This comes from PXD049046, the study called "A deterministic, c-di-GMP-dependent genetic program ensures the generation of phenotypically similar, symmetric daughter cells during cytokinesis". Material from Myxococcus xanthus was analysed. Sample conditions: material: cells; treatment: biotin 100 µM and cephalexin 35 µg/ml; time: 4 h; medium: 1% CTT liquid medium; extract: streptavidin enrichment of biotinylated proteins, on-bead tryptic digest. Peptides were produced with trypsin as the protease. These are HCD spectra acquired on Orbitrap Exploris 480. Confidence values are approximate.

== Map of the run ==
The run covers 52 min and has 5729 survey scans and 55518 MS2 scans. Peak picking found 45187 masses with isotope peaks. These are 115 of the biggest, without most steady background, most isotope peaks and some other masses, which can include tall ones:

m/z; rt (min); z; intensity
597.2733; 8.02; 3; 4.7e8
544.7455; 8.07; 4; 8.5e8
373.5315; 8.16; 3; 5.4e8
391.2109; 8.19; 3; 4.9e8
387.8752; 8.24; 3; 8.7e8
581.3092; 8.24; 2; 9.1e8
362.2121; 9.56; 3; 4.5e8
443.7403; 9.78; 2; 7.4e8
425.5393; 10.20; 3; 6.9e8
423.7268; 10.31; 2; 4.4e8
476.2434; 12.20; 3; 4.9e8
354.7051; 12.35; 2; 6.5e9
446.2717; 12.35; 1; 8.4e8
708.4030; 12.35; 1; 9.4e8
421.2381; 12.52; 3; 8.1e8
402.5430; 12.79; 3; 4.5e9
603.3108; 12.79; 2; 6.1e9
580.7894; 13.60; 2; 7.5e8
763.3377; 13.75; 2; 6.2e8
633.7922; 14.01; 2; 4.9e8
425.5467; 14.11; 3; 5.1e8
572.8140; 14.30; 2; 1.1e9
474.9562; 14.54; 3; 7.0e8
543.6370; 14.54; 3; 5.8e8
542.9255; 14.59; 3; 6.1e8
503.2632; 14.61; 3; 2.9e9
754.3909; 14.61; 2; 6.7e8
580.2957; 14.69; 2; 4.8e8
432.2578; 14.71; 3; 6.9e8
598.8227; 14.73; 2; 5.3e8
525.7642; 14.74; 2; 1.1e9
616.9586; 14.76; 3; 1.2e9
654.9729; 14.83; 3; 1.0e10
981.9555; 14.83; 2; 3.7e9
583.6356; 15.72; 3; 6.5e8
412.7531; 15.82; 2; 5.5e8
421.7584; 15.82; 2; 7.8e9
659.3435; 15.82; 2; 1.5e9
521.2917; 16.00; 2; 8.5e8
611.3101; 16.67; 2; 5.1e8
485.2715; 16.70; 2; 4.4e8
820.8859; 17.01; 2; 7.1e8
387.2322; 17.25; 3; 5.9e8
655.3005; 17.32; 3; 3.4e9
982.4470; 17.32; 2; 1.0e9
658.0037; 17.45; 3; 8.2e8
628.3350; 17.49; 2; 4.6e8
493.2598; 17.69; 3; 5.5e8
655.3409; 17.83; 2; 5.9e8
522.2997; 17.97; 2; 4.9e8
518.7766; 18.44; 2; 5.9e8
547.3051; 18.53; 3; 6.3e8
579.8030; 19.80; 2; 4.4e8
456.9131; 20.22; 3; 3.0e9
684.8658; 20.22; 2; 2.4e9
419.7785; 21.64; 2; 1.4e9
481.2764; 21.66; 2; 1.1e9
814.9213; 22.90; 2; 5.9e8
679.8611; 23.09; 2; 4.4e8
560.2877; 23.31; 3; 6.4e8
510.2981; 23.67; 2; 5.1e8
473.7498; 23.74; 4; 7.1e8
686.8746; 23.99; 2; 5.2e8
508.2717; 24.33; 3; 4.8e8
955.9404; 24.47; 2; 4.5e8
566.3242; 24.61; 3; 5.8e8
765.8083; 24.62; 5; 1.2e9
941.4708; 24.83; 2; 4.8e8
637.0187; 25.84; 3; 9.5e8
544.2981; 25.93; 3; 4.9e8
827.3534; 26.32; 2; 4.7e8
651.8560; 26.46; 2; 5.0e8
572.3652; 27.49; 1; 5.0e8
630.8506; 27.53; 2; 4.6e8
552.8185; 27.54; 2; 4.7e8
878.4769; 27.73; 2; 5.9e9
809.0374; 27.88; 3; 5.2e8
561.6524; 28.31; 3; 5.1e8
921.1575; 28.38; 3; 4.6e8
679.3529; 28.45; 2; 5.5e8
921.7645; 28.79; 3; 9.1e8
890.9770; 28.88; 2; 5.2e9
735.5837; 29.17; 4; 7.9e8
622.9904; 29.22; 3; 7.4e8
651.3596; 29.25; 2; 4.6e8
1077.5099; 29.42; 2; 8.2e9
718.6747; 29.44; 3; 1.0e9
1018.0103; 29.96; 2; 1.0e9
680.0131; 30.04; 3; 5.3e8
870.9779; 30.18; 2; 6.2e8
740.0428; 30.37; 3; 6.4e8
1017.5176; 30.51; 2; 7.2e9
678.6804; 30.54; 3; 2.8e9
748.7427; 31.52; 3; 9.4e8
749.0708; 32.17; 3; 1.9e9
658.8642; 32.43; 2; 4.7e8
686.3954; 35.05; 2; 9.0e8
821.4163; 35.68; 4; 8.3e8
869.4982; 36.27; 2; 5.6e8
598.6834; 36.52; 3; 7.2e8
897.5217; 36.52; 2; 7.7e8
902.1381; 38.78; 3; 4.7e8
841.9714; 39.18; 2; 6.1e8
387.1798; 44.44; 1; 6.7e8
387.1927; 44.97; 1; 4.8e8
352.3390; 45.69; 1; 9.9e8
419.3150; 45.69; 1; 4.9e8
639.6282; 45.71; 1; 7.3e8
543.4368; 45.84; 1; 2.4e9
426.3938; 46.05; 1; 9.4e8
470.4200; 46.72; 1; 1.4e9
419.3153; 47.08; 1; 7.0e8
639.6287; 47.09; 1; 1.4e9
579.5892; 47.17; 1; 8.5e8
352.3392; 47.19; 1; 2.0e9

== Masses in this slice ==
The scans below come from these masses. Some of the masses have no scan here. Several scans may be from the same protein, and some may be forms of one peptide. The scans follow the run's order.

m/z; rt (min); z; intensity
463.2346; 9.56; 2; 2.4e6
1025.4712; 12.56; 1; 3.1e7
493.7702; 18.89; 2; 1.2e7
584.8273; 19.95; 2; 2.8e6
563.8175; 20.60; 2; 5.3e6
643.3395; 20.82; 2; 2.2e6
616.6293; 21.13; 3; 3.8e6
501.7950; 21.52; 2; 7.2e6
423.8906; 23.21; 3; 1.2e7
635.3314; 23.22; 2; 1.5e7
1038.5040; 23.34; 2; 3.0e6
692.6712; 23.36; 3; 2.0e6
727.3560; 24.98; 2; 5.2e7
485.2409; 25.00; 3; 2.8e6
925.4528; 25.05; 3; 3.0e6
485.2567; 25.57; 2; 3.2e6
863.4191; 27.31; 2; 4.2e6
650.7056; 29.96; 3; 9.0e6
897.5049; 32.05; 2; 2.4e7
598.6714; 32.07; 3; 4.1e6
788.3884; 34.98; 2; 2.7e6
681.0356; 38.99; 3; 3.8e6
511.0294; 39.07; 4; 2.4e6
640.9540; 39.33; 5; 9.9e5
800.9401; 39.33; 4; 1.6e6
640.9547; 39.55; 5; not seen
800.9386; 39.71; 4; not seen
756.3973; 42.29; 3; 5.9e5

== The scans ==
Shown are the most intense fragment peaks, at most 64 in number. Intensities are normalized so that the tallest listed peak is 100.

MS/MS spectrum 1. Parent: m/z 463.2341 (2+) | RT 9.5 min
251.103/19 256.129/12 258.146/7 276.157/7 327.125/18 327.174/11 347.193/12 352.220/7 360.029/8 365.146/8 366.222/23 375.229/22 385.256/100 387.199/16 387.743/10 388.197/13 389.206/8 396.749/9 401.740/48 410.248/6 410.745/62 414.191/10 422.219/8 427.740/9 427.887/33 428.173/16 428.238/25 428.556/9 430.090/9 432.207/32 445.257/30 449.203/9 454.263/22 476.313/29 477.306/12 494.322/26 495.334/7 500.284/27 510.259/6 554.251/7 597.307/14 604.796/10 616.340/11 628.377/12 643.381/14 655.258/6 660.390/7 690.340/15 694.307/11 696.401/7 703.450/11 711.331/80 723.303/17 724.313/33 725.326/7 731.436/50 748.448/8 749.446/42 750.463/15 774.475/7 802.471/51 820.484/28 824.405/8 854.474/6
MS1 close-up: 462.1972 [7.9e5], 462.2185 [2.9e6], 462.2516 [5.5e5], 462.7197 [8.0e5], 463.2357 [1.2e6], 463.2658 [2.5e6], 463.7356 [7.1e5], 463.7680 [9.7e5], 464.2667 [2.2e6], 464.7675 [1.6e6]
Rank 1: TLNSYAEK
Posterior probability: 90%
Source protein: DNA gyrase subunit B (gyrB, Q1DFM8)
Ion assignments:
258.15 → y2-H2O+
276.16 → y2+
347.19 → y3+
510.26 → y4+
694.31 → y6-NH3+
711.33 → y6+
824.41 → y7+

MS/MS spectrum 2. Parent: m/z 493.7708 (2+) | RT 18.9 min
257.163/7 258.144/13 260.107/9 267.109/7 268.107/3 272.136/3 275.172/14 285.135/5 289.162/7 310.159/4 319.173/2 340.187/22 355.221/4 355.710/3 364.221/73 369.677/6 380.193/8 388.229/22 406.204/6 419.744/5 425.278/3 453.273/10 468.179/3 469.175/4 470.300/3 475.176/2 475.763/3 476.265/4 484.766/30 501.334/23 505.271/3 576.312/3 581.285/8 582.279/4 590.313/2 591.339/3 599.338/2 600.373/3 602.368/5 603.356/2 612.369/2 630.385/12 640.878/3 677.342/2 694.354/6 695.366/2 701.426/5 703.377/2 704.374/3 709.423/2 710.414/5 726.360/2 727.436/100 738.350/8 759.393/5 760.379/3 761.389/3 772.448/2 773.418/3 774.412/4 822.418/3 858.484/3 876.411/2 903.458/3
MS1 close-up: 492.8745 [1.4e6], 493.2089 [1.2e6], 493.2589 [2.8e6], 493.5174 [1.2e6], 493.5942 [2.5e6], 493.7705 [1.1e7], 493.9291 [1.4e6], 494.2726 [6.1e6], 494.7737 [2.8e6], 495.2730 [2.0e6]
Rank 1: QMPELLQK
Posterior probability: 99%
Source protein: DNA gyrase subunit B (gyrB, Q1DFM8)
Ion assignments:
257.16 → y2-H2O+
258.14 → y2-NH3+
260.11 → b2+
275.17 → y2+
340.19 → int PEL
355.71 → y6-NH3++
364.22 → y6++
453.27 → int PELL
469.18 → b4-NH3+
484.77 → p-H2O++
612.37 → y5-H2O+
630.39 → y5+
694.35 → b6-H2O+
709.42 → y6-H2O+
710.41 → y6-NH3+
727.44 → y6+
822.42 → b7-H2O+
858.48 → y7+
Looks chimeric with: AEVKFEGDTLVNR/3 at m/z 493.26, with y2+ 289.16, y3+ 388.23, b7+ 761.39, y7+ 774.41, b8+ 876.41, y8+ 903.46

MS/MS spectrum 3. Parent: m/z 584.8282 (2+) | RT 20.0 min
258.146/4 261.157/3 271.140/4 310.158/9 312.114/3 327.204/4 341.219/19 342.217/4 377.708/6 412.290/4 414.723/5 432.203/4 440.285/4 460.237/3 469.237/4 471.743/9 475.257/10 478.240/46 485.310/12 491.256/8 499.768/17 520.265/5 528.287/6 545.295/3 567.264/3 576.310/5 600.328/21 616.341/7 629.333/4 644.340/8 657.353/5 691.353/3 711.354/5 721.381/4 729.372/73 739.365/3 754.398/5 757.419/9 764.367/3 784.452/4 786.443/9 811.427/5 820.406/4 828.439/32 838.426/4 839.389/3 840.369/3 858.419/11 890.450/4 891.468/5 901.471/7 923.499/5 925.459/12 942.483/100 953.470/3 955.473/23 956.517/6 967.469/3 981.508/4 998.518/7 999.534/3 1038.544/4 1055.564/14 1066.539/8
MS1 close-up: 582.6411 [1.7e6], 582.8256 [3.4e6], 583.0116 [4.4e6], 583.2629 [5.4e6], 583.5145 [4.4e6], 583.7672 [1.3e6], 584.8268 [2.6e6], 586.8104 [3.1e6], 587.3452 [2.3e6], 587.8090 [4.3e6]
Rank 1: ILNVEK(bio)AR
Posterior probability: 85%
Source protein: DNA gyrase subunit B (gyrB, Q1DFM8)
Ion assignments:
327.20 → int LNV
341.22 → b3+
412.29 → a4+
414.72 → y5++
440.29 → b4+
471.74 → y6++
528.29 → y7++
576.31 → p-NH3++
600.33 → y3+
711.35 → y4-H2O+
729.37 → y4+
828.44 → y5+
923.50 → b6+
925.46 → y6-NH3+
942.48 → y6+
1038.54 → y7-NH3+
1055.56 → y7+

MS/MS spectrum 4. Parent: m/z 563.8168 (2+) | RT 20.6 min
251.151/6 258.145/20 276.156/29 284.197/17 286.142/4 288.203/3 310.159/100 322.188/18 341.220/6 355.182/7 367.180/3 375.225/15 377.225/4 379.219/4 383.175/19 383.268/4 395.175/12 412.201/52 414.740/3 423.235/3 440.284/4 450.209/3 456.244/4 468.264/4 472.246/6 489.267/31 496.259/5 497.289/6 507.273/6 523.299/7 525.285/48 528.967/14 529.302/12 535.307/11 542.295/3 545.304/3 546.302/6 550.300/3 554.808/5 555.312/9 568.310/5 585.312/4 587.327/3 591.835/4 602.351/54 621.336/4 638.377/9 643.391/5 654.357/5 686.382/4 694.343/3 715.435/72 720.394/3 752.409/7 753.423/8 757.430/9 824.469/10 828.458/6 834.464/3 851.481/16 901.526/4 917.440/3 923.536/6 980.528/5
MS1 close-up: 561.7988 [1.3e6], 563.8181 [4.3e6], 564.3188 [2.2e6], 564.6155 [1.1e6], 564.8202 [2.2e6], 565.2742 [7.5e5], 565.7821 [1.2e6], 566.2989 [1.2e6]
Rank 1: GK(bio)ILNVEK
Posterior probability: 90%
Source protein: DNA gyrase subunit B (gyrB, Q1DFM8)
Ion assignments:
258.15 → y2-H2O+
276.16 → y2+
341.22 → int ILN
375.23 → y3+
395.18 → b2-NH3+
412.20 → b2+
440.28 → int ILNV
456.24 → int LNVE
468.26 → int K(bio)I
472.25 → y4-NH3+
489.27 → y4+
497.29 → a3+
507.27 → b3-H2O+
525.29 → b3+
535.31 → y7++
554.81 → p-H2O++
602.35 → y5+
715.44 → y6+
752.41 → b5+
851.48 → b6+
980.53 → b7+

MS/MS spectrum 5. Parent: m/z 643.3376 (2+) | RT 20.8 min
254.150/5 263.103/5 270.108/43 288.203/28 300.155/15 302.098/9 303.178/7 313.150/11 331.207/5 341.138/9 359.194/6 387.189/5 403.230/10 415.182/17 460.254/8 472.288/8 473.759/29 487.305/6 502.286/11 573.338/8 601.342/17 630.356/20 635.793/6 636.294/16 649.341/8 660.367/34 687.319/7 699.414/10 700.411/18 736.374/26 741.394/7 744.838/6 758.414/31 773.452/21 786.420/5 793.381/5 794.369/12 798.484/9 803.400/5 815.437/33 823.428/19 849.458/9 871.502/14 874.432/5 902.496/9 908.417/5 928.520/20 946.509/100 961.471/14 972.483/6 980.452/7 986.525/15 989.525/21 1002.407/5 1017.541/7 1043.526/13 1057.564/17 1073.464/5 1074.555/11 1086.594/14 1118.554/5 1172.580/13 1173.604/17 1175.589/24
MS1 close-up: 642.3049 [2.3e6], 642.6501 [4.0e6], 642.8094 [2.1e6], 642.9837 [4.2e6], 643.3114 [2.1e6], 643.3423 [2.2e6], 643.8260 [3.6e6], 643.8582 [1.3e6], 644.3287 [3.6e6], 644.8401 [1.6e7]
Rank 1: LDADLQQVDLR
Posterior probability: 90%
Source protein: Oxidoreductase (BHS09_06020, A0AAE6FWF6)
Ion assignments:
288.20 → y2+
300.16 → b3+
302.10 → int DAD
387.19 → a4+
403.23 → y3+
415.18 → b4+
630.36 → y5+
741.39 → y6-NH3+
758.41 → y6+
871.50 → y7+
986.53 → y8+
1057.56 → y9+
1172.58 → y10+

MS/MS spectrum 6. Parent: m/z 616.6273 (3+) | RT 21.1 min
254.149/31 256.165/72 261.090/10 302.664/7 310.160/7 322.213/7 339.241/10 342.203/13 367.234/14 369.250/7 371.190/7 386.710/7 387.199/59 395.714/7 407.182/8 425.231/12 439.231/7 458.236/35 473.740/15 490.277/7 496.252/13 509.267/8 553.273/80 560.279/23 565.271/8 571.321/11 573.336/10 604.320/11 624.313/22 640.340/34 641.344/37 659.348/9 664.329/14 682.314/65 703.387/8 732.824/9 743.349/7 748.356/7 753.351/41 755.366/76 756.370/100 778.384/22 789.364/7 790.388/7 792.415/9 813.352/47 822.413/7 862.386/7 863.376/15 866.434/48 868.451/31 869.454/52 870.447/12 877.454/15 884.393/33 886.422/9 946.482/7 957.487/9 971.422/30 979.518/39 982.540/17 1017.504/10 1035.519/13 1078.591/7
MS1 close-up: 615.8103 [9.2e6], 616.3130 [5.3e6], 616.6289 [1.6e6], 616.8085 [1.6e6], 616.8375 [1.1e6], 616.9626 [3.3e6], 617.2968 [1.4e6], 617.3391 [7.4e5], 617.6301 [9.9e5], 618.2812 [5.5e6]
Rank 1: SSPGHVVNVSAMEGSFSR
Posterior probability: 99%
Source protein: Oxidoreductase (BHS09_06020, A0AAE6FWF6)
Ion assignments:
407.18 → y7++
439.23 → b9++
473.74 → b10-H2O++
490.28 → int PGHVV
496.25 → y4+
509.27 → b11-H2O++
553.27 → y5+
565.27 → b6+
604.32 → int PGHVVN
682.31 → y6+
778.38 → b8+
813.35 → y7+
877.45 → b9+
884.39 → y8+
946.48 → b10-H2O+
971.42 → y9+
1017.50 → b11-H2O+
1035.52 → b11+
Looks chimeric with: GPVLLEANTYR/2 at m/z 616.83, with b3+ 254.15, b4+ 367.23, y5+ 624.31, y6+ 753.35, y7+ 866.43, y8+ 979.52, y9+ 1078.59

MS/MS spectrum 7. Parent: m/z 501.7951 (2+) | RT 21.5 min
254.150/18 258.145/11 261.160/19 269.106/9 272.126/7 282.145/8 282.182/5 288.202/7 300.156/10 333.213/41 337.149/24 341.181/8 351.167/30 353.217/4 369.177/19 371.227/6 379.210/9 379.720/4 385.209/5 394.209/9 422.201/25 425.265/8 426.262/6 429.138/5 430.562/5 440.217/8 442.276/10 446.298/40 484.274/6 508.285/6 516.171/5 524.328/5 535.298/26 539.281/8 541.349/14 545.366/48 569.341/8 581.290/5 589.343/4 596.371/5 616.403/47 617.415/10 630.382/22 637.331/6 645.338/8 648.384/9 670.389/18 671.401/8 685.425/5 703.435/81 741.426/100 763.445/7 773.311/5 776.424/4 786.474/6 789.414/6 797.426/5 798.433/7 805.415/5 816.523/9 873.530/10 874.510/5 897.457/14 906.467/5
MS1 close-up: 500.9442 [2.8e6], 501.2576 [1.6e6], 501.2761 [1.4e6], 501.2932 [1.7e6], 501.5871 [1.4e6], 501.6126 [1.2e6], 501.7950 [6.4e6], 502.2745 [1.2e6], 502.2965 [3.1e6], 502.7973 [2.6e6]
Rank 1: EGLSAVISVK
Posterior probability: 99%
Source protein: DNA gyrase subunit B (gyrB, Q1DFM8)
Ion assignments:
258.15 → int GLS
282.15 → b3-H2O+
300.16 → b3+
333.21 → y3+
369.18 → b4-H2O+
371.23 → int LSAV
440.22 → b5-H2O+
446.30 → y4+
539.28 → b6-H2O+
545.37 → y5+
616.40 → y6+
685.43 → y7-H2O+
703.44 → y7+
816.52 → y8+
Looks chimeric with: MHC(cam)SISGVGDVLVK/3 at m/z 501.25, with b2+ 269.11, b3+ 429.14, b4+ 516.17, y6+ 630.38, b7+ 773.31, y8+ 786.47

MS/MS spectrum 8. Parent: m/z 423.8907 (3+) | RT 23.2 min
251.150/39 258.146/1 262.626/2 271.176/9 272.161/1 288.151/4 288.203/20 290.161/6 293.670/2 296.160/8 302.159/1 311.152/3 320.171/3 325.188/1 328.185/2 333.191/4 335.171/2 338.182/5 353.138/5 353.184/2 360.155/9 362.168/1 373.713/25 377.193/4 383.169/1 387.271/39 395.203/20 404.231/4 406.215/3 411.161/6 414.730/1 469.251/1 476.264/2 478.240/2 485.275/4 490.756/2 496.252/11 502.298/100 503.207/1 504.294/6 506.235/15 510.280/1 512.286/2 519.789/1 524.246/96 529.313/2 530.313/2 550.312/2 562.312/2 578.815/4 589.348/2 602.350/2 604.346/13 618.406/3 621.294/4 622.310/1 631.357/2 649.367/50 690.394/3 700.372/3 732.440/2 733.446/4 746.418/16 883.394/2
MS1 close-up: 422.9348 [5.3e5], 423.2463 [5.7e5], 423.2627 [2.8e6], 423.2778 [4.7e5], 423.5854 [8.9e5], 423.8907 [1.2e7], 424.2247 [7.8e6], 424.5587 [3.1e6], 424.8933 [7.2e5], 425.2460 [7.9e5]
Rank 1: HISGEPFDVLR
Posterior probability: 99%
Source protein: Inositol-1-monophosphatase (HNV28_34535, A0A7Y4IQC2)
Ion assignments:
251.15 → b2+
258.15 → int ISG
262.63 → b5++
271.18 → y2-NH3+
288.20 → y2+
311.15 → b6++
320.17 → b3-H2O+
325.19 → y5++
328.19 → int DVL
338.18 → b3+
360.16 → int PFD
362.17 → int FDV
373.71 → y6++
377.19 → b4-H2O+
387.27 → y3+
395.20 → b4+
485.28 → y4-NH3+
496.25 → a5+
502.30 → y4+
506.24 → b5-H2O+
524.25 → b5+
621.29 → b6+
631.36 → y5-H2O+
649.37 → y5+
746.42 → y6+
883.39 → b8+

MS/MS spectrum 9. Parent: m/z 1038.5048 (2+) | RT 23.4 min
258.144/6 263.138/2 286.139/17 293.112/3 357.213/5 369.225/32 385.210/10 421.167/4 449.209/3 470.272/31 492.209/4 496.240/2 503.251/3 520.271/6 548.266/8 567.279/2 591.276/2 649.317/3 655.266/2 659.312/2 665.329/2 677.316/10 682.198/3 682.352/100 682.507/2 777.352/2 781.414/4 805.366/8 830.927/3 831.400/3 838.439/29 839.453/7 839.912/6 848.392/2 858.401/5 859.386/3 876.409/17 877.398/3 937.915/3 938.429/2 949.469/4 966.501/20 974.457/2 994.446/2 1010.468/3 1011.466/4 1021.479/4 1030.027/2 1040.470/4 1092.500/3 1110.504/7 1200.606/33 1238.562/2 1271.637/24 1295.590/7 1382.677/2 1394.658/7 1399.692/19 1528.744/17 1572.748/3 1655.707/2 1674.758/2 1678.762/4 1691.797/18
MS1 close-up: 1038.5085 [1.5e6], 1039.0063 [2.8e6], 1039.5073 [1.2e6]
Rank 1: N(deam)GIVYEQAYAQGVPDTPPR
Posterior probability: 99%
Source protein: DNA gyrase subunit B (gyrB, Q1DFM8)
Ion assignments:
258.14 → a3+
263.14 → int VY
286.14 → b3+
293.11 → int YE
357.21 → a4+
369.23 → y3+
385.21 → b4+
470.27 → y4+
492.21 → int YEQA
548.27 → b5+
567.28 → y5-H2O+
649.32 → a6+
659.31 → b6-H2O+
665.33 → y6-NH3+
677.32 → b6+
682.35 → y6+
781.41 → y7+
805.37 → b7+
838.44 → y8+
858.40 → b8-H2O+
859.39 → b8-NH3+
876.41 → b8+
949.47 → y9-NH3+
966.50 → y9+
1021.48 → b9-H2O+
1092.50 → b10-H2O+
1110.50 → b10+
1200.61 → y11+
1238.56 → b11+
1271.64 → y12+
1295.59 → b12+
1382.68 → y13-NH3+
1394.66 → b13+
1399.69 → y13+
1528.74 → y14+
1674.76 → y15-NH3+
1691.80 → y15+

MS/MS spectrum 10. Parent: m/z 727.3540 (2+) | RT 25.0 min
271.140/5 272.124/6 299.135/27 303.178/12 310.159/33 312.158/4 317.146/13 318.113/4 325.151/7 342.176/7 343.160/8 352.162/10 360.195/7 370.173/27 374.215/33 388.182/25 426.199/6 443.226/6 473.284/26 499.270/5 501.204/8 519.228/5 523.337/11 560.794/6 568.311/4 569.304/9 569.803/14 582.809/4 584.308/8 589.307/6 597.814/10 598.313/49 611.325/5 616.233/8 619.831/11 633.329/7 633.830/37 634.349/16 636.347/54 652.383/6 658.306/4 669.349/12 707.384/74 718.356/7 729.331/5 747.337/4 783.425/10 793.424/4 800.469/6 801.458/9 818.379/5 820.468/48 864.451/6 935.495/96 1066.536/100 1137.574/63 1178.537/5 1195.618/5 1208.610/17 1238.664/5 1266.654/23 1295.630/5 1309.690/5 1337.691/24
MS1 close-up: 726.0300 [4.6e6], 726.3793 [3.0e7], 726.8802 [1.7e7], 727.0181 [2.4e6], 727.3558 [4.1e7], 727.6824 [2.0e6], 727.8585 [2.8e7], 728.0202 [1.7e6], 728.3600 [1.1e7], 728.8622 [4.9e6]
Rank 1: TGSAAMDLAYVAAGR
Posterior probability: 90%
Source protein: Inositol-1-monophosphatase (HNV28_34535, A0A7Y4IQC2)
Ion assignments:
299.14 → b4-H2O+
303.18 → y3+
317.15 → b4+
318.11 → int AMD
370.17 → b5-H2O+
374.22 → y4+
388.18 → b5+
473.28 → y5+
519.23 → b6+
636.35 → y6+
707.38 → y7+
718.36 → p-H2O++
729.33 → b8-H2O+
747.34 → b8+
818.38 → b9+
820.47 → y8+
935.50 → y9+
1066.54 → y10+
1137.57 → y11+
1208.61 → y12+

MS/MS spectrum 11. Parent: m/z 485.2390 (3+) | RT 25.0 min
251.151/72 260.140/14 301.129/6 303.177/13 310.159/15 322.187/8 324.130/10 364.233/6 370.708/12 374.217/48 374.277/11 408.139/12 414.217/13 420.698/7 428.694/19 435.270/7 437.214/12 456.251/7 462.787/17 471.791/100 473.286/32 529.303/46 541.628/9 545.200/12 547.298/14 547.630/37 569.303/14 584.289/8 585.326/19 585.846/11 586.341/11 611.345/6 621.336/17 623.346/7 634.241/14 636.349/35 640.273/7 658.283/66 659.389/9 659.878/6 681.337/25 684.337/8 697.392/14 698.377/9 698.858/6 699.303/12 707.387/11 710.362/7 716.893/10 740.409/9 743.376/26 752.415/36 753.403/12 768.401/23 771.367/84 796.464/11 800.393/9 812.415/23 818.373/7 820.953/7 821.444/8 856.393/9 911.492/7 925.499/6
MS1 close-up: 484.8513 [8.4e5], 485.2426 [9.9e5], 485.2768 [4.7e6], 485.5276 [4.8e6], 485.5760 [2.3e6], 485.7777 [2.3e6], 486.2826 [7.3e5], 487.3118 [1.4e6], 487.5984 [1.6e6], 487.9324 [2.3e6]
Same neutral mass as scan 10, at another charge and at about the same time. Recurring here: that scan's b9+, y3+, y4+, y5+, y6+ and y7+.
Rank 1: TGSAAMDLAYVAAGR
Posterior probability: 90%
Source protein: Inositol-1-monophosphatase (HNV28_34535, A0A7Y4IQC2)
Ion assignments:
303.18 → y3+
374.22 → y4+
473.29 → y5+
636.35 → y6+
707.39 → y7+
818.37 → b9+

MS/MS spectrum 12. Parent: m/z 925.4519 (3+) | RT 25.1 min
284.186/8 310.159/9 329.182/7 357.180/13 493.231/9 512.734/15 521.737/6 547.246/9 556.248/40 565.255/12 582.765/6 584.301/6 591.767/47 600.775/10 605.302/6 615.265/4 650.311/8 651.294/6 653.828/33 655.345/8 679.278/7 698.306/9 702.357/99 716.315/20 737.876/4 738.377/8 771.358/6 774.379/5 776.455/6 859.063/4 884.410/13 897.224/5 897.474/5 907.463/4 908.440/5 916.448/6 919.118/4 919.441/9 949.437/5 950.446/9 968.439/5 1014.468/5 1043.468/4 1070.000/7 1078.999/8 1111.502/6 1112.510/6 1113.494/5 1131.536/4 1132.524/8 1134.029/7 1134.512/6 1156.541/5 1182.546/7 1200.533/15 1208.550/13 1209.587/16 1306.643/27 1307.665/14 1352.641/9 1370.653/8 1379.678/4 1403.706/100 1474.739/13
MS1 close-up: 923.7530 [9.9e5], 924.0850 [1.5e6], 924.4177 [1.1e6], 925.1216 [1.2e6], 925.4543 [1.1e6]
Rank 1: MEK(bio)TPATGSAVAPPPVEYGTDSITK with an M+1 precursor
Posterior probability: 40%
Source protein: DNA gyrase subunit B (gyrB, Q1DFM8), if the peptide is right
Ion assignments:
329.18 → int SAVA
493.23 → b7++
512.73 → b8-H2O++
521.74 → b8++
556.25 → b9-H2O++
565.26 → b9++
591.77 → b10-H2O++
600.78 → b10++
605.30 → y11++
615.27 → b3+
650.31 → b11++
653.83 → y12++
698.31 → b4-H2O+
702.36 → y13++
716.32 → b4+
737.88 → y14++
738.38 → y14++ M+1
774.38 → b14-NH3++
884.41 → b6+
919.12 → p-H2O+++
919.44 → p-NH3+++
968.44 → b7-NH3+
1111.50 → b9-H2O+
1112.51 → b9-H2O+ M+1
1182.55 → b10-H2O+
1200.53 → b10+
1209.59 → y11+
1306.64 → y12+
1352.64 → b12-H2O+
1370.65 → b12+
1403.71 → y13+
1474.74 → y14+

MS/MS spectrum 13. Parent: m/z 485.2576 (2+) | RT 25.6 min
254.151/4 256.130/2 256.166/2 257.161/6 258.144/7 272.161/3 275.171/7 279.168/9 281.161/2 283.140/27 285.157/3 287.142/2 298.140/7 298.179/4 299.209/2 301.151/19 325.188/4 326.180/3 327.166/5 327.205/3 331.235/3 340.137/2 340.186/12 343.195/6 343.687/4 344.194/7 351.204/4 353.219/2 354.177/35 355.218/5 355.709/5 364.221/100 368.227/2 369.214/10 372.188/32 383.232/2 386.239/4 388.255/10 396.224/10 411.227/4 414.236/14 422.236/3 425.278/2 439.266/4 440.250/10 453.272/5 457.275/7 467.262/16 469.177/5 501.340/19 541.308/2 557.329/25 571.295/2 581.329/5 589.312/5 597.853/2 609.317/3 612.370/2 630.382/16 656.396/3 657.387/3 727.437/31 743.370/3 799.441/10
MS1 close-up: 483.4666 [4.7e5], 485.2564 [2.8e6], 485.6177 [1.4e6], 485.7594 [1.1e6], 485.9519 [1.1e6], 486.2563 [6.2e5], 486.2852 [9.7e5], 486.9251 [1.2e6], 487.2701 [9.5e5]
Against scan 2, this peptide measures about 17.03 Da lighter. Shared peaks include that scan's y2+, y5+, y6+ and y6++.
Rank 1: (pyro)-QMPELLQK
Posterior probability: 99%
Source protein: DNA gyrase subunit B (gyrB, Q1DFM8)
Ion assignments:
257.16 → y2-H2O+
258.14 → y2-NH3+
275.17 → y2+
340.14 → b3+
340.19 → int PEL
355.22 → y6-H2O++
355.71 → y6-NH3++
364.22 → y6++
388.26 → y3+
453.27 → int PELL
469.18 → b4+
501.34 → y4+
581.33 → int PELLQ
612.37 → y5-H2O+
630.38 → y5+
727.44 → y6+

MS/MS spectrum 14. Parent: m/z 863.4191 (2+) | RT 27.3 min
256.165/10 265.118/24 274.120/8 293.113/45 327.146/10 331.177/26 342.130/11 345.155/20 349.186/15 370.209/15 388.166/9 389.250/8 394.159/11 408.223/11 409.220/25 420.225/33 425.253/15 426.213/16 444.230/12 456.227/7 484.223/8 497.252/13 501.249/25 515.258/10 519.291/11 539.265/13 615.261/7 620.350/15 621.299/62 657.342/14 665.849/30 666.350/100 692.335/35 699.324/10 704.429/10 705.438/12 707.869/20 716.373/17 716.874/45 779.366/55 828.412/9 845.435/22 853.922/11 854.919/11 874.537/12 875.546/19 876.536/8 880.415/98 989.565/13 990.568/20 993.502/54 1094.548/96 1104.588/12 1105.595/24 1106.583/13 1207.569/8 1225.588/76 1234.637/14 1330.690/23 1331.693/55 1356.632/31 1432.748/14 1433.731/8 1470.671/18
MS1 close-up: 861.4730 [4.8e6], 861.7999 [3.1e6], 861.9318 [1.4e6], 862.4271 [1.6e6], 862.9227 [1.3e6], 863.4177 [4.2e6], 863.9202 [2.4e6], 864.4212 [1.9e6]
Rank 1: AALNMMTLTSAPDYAR
Posterior probability: 99%
Source protein: Oxidoreductase (BHS09_06020, A0AAE6FWF6)
Ion assignments:
256.17 → b3+
370.21 → b4+
409.22 → y3+
484.22 → b5-NH3+
497.25 → y9++
501.25 → b5+
539.27 → y10-NH3++
615.26 → b6-NH3+
621.30 → y5+
692.34 → y6+
779.37 → y7+
828.41 → b8-H2O+
880.42 → y8+
993.50 → y9+
1094.55 → y10+
1207.57 → y11-H2O+
1225.59 → y11+
1356.63 → y12+
1470.67 → y13+
Looks chimeric with: YETPEDNGITTLLTR/2 at m/z 861.93, with b2+ 293.11, y3+ 389.25, b3+ 394.16, y6+ 704.43, y8+ 874.54

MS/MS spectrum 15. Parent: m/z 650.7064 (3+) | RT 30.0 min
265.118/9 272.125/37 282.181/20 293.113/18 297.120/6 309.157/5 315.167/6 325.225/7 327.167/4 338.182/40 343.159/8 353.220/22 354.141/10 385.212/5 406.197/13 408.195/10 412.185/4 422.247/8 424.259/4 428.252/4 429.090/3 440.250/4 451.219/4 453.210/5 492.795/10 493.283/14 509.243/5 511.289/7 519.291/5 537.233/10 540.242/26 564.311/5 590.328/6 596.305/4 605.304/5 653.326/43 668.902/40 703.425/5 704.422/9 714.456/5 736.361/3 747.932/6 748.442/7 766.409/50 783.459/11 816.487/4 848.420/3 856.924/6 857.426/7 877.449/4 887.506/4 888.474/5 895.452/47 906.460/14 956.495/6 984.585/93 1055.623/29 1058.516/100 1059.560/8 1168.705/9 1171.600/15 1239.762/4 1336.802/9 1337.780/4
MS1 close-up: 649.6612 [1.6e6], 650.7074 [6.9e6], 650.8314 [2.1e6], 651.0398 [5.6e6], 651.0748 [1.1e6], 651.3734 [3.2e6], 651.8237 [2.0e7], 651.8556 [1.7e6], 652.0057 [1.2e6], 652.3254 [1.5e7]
Rank 1: GDVIASAPALAPALLSEAKR
Posterior probability: 99%
Source protein: Inositol-1-monophosphatase (HNV28_34535, A0A7Y4IQC2)
Ion assignments:
272.13 → b3+
282.18 → int PAL
327.17 → int ASAP
353.22 → int APAL
385.21 → b4+
492.80 → y9++
590.33 → y5+
596.31 → b7-H2O+
668.90 → y13++
704.42 → y14++
747.93 → y15++
783.46 → y16++
816.49 → y7+
984.59 → y9+
1055.62 → y10+
1168.71 → y11+
1336.80 → y13+

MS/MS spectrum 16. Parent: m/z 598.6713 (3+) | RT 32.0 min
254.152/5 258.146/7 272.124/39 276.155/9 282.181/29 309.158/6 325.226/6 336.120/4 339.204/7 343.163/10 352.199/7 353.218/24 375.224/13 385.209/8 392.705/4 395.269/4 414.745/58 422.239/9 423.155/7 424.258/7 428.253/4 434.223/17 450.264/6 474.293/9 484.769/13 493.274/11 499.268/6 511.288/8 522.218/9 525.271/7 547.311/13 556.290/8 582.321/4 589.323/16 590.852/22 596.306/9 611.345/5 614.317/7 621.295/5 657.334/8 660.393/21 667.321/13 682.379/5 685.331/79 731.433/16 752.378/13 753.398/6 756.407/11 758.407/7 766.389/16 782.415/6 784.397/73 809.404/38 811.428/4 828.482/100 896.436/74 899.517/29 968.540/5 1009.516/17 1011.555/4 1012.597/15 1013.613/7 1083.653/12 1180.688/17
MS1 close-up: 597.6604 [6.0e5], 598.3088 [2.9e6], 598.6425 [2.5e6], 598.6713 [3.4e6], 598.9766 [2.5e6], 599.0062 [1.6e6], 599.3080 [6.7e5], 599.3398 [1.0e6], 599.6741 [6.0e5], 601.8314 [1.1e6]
Against scan 15, this peptide measures about 156.11 Da lighter. Recurring here: scan 15's b3+ and b4+. Moved by the same mass, divided by the ion's charge: scan 15's y5+ to 434.22 (y4+ here), y7+ to 660.39 (y6+ here), y9+ to 828.48 (y8+ here), y9++ to 414.75 (y8++ here), y10+ to 899.52 (y9+ here).
Rank 1: GDVIASAPALAPALLSEAK
Posterior probability: 98%
Source protein: Inositol-1-monophosphatase (HNV28_34535, A0A7Y4IQC2)
Ion assignments:
272.12 → b3+
282.18 → int PAL
353.22 → int APAL
385.21 → b4+
395.27 → int PALL
414.75 → y8++
434.22 → y4+
450.26 → y9++
525.27 → b6-H2O+
547.31 → y5+
590.85 → y12++
596.31 → b7-H2O+
611.35 → int PALLSE
614.32 → b7+
660.39 → y6+
731.43 → y7+
782.42 → b9+
828.48 → y8+
899.52 → y9+
1012.60 → y10+
1083.65 → y11+
1180.69 → y12+
Looks chimeric with: HTIFGEVLSGYDVVEK/3 at m/z 598.31, with y2+ 276.16, b3+ 352.20, y3+ 375.22, y4+ 474.29, b4+ 499.27, b5+ 556.29, y5+ 589.32, b6+ 685.33, y6+ 752.38, b7+ 784.40, y7+ 809.40, y8+ 896.44, y9+ 1009.52

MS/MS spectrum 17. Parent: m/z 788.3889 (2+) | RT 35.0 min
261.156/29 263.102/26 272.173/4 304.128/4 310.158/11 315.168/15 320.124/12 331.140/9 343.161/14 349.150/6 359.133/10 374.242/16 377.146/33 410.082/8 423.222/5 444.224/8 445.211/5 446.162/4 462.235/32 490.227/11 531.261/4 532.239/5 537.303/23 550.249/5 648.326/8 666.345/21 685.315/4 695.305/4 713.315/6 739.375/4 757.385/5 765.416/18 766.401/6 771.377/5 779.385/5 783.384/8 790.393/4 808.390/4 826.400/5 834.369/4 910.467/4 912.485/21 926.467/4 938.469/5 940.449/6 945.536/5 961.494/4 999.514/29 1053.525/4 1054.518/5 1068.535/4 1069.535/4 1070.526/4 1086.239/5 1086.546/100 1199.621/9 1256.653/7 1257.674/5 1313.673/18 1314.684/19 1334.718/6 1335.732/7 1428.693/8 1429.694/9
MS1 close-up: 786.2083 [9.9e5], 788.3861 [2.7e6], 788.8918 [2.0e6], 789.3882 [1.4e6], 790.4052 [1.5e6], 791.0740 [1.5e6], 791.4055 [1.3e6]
Rank 1: FDGGISSFVEYLNK
Posterior probability: 99%
Source protein: DNA gyrase subunit B (gyrB, Q1DFM8)
Ion assignments:
261.16 → y2+
263.10 → b2+
315.17 → int GGIS
320.12 → b3+
343.16 → int DGGI
349.15 → a4+
359.13 → b4-H2O+
374.24 → y3+
377.15 → b4+
462.24 → a5+
490.23 → b5+
537.30 → y4+
666.35 → y5+
765.42 → y6+
779.39 → p-H2O++
912.49 → y7+
999.51 → y8+
1068.54 → y9-H2O+
1069.54 → y9-H2O+ M+1
1086.55 → y9+
1199.62 → y10+
1256.65 → y11+
1313.67 → y12+
1314.68 → y12+ M+1
1428.69 → y13+
1429.69 → y13+ M+1

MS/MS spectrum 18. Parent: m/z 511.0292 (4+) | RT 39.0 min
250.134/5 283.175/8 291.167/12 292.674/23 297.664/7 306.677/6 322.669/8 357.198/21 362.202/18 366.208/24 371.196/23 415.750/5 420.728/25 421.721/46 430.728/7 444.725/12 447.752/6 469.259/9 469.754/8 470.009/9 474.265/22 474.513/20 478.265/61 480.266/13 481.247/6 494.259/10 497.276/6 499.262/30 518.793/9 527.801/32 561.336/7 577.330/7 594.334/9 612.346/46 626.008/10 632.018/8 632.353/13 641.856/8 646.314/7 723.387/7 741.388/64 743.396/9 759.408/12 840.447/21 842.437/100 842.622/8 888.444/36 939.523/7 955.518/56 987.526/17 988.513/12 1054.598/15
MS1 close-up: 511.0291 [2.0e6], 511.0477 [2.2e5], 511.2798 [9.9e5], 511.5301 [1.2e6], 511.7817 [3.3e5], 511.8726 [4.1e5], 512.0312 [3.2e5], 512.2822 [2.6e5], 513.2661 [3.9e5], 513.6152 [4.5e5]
Rank 1: FPGKDTLEVVLTELHAGSK
Posterior probability: 99%
Source protein: DNA gyrase subunit B (gyrB, Q1DFM8)
Ion assignments:
250.13 → y5++
283.18 → int PGK
291.17 → y3+
306.68 → y6++
362.20 → y4+
371.20 → y7++
421.72 → y8++
444.73 → b8++
469.26 → y9-H2O++
469.75 → y9-NH3++
474.27 → y18++++
474.51 → y18++++ M+1
478.27 → y9++
481.25 → y5-H2O+
494.26 → b9++
499.26 → y5+
518.79 → y10-H2O++
527.80 → y10++
577.33 → y11++
594.33 → y6-H2O+
612.35 → y6+
632.02 → y18+++
632.35 → y18+++ M+1
641.86 → y12++
646.31 → b6+
723.39 → y7-H2O+
741.39 → y7+
759.41 → b7+
840.45 → b15++
842.44 → y8+
888.44 → b8+
955.52 → y9+
987.53 → b9+
1054.60 → y10+

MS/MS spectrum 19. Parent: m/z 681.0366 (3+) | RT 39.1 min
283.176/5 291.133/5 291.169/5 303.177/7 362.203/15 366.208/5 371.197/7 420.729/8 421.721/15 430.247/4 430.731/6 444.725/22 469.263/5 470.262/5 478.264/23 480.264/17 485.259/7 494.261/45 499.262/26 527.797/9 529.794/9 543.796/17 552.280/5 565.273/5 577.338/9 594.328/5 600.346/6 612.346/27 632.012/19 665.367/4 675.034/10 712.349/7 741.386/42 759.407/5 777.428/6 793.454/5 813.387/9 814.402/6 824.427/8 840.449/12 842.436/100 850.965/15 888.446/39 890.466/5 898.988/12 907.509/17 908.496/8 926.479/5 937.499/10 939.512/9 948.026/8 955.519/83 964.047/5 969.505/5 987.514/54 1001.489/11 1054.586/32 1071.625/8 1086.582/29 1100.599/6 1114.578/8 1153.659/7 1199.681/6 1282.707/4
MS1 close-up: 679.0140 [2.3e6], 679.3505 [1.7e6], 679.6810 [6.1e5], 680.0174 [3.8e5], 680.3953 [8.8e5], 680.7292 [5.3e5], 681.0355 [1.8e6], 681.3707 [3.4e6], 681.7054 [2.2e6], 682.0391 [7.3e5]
Same neutral mass as scan 18, in a different charge state and at about the same time. The peaks in common include that scan's y8+, y8++, y9+, y9++, y10+, y10++, y11++ and y18+++.
Rank 1: FPGKDTLEVVLTELHAGSK
Posterior probability: 99%
Source protein: DNA gyrase subunit B (gyrB, Q1DFM8)
Ion assignments:
283.18 → int PGK
291.17 → y3+
362.20 → y4+
371.20 → y7++
421.72 → y8++
430.25 → b4+
444.73 → b8++
469.26 → y9-H2O++
478.26 → y9++
485.26 → b9-H2O++
494.26 → b9++
499.26 → y5+
527.80 → y10++
543.80 → b10++
577.34 → y11++
594.33 → y6-H2O+
612.35 → y6+
632.01 → y18+++
675.03 → p-H2O+++
741.39 → y7+
759.41 → b7+
824.43 → y8-H2O+
840.45 → b15++
842.44 → y8+
888.45 → b8+
890.47 → y17-NH3++
898.99 → y17++
937.50 → y9-H2O+
955.52 → y9+
969.51 → b9-H2O+
987.51 → b9+
1054.59 → y10+
1086.58 → b10+
1153.66 → y11+
1199.68 → b11+
1282.71 → y12+

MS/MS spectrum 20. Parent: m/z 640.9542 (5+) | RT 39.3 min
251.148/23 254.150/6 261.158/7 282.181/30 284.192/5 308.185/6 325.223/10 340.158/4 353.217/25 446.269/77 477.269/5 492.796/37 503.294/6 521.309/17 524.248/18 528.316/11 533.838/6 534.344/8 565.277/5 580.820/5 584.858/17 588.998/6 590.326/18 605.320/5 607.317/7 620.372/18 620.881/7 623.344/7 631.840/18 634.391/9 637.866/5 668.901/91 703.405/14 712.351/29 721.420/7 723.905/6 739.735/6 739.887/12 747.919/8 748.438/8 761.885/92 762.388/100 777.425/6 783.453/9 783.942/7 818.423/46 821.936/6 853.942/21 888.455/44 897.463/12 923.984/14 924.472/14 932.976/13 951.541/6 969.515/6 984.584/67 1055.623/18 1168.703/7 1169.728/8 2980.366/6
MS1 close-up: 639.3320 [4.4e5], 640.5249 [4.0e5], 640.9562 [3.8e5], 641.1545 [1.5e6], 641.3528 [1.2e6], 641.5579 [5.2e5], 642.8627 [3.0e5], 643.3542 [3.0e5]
Compared with scan 15, the neutral mass is about 1250.64 Da heavier. Recurring here: scan 15's y5+, y9+, y9++, y10+, y11+, y13++ and y16++.
Rank 1: HISGEPFDVLRGDVIASAPALAPALLSEAKR
Posterior probability: 99%
Source protein: Inositol-1-monophosphatase (HNV28_34535, A0A7Y4IQC2)
Ion assignments:
251.15 → b2+
282.18 → int PAL
353.22 → int APAL
446.27 → y13+++
492.80 → y9++
503.29 → y4+
521.31 → int PALAPA
524.25 → b5+
528.32 → y10++
584.86 → y11++
590.33 → y5+
620.37 → y12++
668.90 → y13++
703.41 → y6+
712.35 → b13++
739.74 → b22+++
761.89 → b14++
762.39 → b14++ M+1
783.45 → y16++
818.42 → b15++
853.94 → b16++
888.46 → b17-H2O++
897.46 → b17++
923.98 → b18-H2O++
924.47 → b18-NH3++
932.98 → b18++
984.58 → y9+
1055.62 → y10+
1168.70 → y11+

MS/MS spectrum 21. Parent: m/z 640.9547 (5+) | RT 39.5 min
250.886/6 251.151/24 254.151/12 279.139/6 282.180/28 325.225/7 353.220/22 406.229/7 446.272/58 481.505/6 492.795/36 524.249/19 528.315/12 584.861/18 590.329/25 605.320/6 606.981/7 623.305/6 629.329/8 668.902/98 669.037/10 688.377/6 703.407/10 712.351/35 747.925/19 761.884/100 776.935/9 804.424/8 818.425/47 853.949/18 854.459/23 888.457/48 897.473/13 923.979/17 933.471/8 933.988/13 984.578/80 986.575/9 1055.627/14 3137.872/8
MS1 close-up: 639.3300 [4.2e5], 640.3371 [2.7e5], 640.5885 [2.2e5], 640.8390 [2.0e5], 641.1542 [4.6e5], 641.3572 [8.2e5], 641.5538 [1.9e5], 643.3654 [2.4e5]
Same precursor as scan 20 and at about the same time. The peaks in common include that scan's y6+, y9+, y9++, y10+, y10++, y11++, y13++ and y13+++.
Rank 1: HISGEPFDVLRGDVIASAPALAPALLSEAKR
Posterior probability: 90%
Source protein: Inositol-1-monophosphatase (HNV28_34535, A0A7Y4IQC2)
Ion assignments:
251.15 → b2+
282.18 → int PAL
353.22 → int APAL
446.27 → y13+++
492.80 → y9++
524.25 → b5+
528.32 → y10++
584.86 → y11++
590.33 → y5+
668.90 → y13++
703.41 → y6+
712.35 → b13++
747.93 → y15++
761.88 → b14++
818.43 → b15++
853.95 → b16++
888.46 → b17-H2O++
897.47 → b17++
923.98 → b18-H2O++
984.58 → y9+
1055.63 → y10+

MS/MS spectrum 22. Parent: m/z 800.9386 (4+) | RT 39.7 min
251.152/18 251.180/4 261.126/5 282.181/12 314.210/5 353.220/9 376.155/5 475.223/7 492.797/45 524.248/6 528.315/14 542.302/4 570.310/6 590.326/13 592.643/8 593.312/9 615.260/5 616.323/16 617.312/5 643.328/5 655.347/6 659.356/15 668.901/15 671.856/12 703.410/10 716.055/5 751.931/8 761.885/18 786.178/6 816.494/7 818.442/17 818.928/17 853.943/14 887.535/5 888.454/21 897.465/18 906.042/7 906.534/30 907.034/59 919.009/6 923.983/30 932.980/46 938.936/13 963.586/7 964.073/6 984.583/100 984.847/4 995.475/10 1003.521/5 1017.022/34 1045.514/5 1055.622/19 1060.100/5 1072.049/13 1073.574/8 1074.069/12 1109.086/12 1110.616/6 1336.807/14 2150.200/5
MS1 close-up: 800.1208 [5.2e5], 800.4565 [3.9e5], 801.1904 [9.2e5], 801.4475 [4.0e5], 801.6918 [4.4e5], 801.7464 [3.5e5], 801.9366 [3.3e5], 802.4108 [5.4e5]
Same neutral mass as scan 20, in a different charge state and at about the same time. Recurring here: that scan's b18++, y5+, y6+, y9+, y9++, y10+, y10++ and y13++.
Rank 1: HISGEPFDVLRGDVIASAPALAPALLSEAKR
Posterior probability: 90%
Source protein: Inositol-1-monophosphatase (HNV28_34535, A0A7Y4IQC2)
Ion assignments:
251.15 → b2+
282.18 → int PAL
314.21 → int LLS
353.22 → int APAL
492.80 → y9++
524.25 → b5+
528.32 → y10++
590.33 → y5+
668.90 → y13++
703.41 → y6+
716.06 → b21+++
761.89 → b14++
816.49 → y7+
853.94 → b16++
887.54 → y8+
888.45 → b17-H2O++
897.47 → b17++
923.98 → b18-H2O++
932.98 → b18++
984.58 → y9+
1017.02 → b20++
1055.62 → y10+
1073.57 → b21++
1074.07 → b21++ M+1
1109.09 → b22++
1336.81 → y13+

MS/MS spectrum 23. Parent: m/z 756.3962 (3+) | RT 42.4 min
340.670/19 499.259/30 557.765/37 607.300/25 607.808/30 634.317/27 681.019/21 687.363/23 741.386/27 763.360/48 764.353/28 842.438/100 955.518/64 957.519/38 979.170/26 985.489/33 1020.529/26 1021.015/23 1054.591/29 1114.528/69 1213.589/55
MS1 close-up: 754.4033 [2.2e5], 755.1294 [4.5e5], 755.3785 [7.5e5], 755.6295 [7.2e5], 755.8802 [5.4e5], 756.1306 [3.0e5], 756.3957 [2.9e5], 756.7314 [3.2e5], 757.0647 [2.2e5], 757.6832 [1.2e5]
Rank 1: not identified

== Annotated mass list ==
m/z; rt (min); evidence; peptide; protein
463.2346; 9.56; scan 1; TLNSYAEK; gyrB
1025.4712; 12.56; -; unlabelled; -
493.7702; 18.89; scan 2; QMPELLQK; gyrB
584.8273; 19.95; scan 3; ILNVEK(bio)AR; gyrB
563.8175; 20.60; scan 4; GK(bio)ILNVEK; gyrB
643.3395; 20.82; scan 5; LDADLQQVDLR; Oxidoreductase (A0AAE6FWF6)
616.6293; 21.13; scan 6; SSPGHVVNVSAMEGSFSR; Oxidoreductase (A0AAE6FWF6)
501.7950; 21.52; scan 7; EGLSAVISVK; gyrB
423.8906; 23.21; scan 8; HISGEPFDVLR; Inositol-1-monophosphatase (A0A7Y4IQC2)
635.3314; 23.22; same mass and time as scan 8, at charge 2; HISGEPFDVLR; Inositol-1-monophosphatase (A0A7Y4IQC2)
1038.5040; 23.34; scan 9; N(deam)GIVYEQAYAQGVPDTPPR; gyrB
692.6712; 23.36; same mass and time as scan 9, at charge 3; N(deam)GIVYEQAYAQGVPDTPPR; gyrB
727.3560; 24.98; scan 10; TGSAAMDLAYVAAGR; Inositol-1-monophosphatase (A0A7Y4IQC2)
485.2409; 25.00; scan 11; TGSAAMDLAYVAAGR; Inositol-1-monophosphatase (A0A7Y4IQC2)
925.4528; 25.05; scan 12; MEK(bio)TPATGSAVAPPPVEYGTDSITK with an M+1 precursor (only a guess); gyrB, if the peptide is right
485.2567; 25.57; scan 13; (pyro)-QMPELLQK; gyrB
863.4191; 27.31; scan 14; AALNMMTLTSAPDYAR; Oxidoreductase (A0AAE6FWF6)
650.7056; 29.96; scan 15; GDVIASAPALAPALLSEAKR; Inositol-1-monophosphatase (A0A7Y4IQC2)
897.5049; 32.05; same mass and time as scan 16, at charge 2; GDVIASAPALAPALLSEAK; Inositol-1-monophosphatase (A0A7Y4IQC2)
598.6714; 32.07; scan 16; GDVIASAPALAPALLSEAK; Inositol-1-monophosphatase (A0A7Y4IQC2)
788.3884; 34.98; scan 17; FDGGISSFVEYLNK; gyrB
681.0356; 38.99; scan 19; FPGKDTLEVVLTELHAGSK; gyrB
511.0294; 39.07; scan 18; FPGKDTLEVVLTELHAGSK; gyrB
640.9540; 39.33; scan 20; HISGEPFDVLRGDVIASAPALAPALLSEAKR; Inositol-1-monophosphatase (A0A7Y4IQC2)
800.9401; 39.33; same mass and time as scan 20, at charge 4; HISGEPFDVLRGDVIASAPALAPALLSEAKR; Inositol-1-monophosphatase (A0A7Y4IQC2)
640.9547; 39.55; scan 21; HISGEPFDVLRGDVIASAPALAPALLSEAKR; Inositol-1-monophosphatase (A0A7Y4IQC2)
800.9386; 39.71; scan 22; HISGEPFDVLRGDVIASAPALAPALLSEAKR; Inositol-1-monophosphatase (A0A7Y4IQC2)
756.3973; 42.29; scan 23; unlabelled; -

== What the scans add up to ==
- Scans 1, 2, 3, 4, 7, 9, 13, 17, 18 and 19: 8 peptides of DNA gyrase subunit B (gyrB, Q1DFM8). These scans cover residues 98-116, 150-168, 230-243, 304-311, 329-338, 460-469 and 529-536 of its 815 residues. Scan 12 may belong here too.
- Scans 5, 6 and 14: 3 peptides of Oxidoreductase (BHS09_06020, A0AAE6FWF6). These scans cover residues 355-365, 409-426 and 441-456 of its 527 residues.
- Scans 8, 10, 11, 15, 16, 20, 21 and 22: 5 peptides of Inositol-1-monophosphatase (HNV28_34535, A0A7Y4IQC2). These scans cover residues 187-201 and 231-261 of its 273 residues.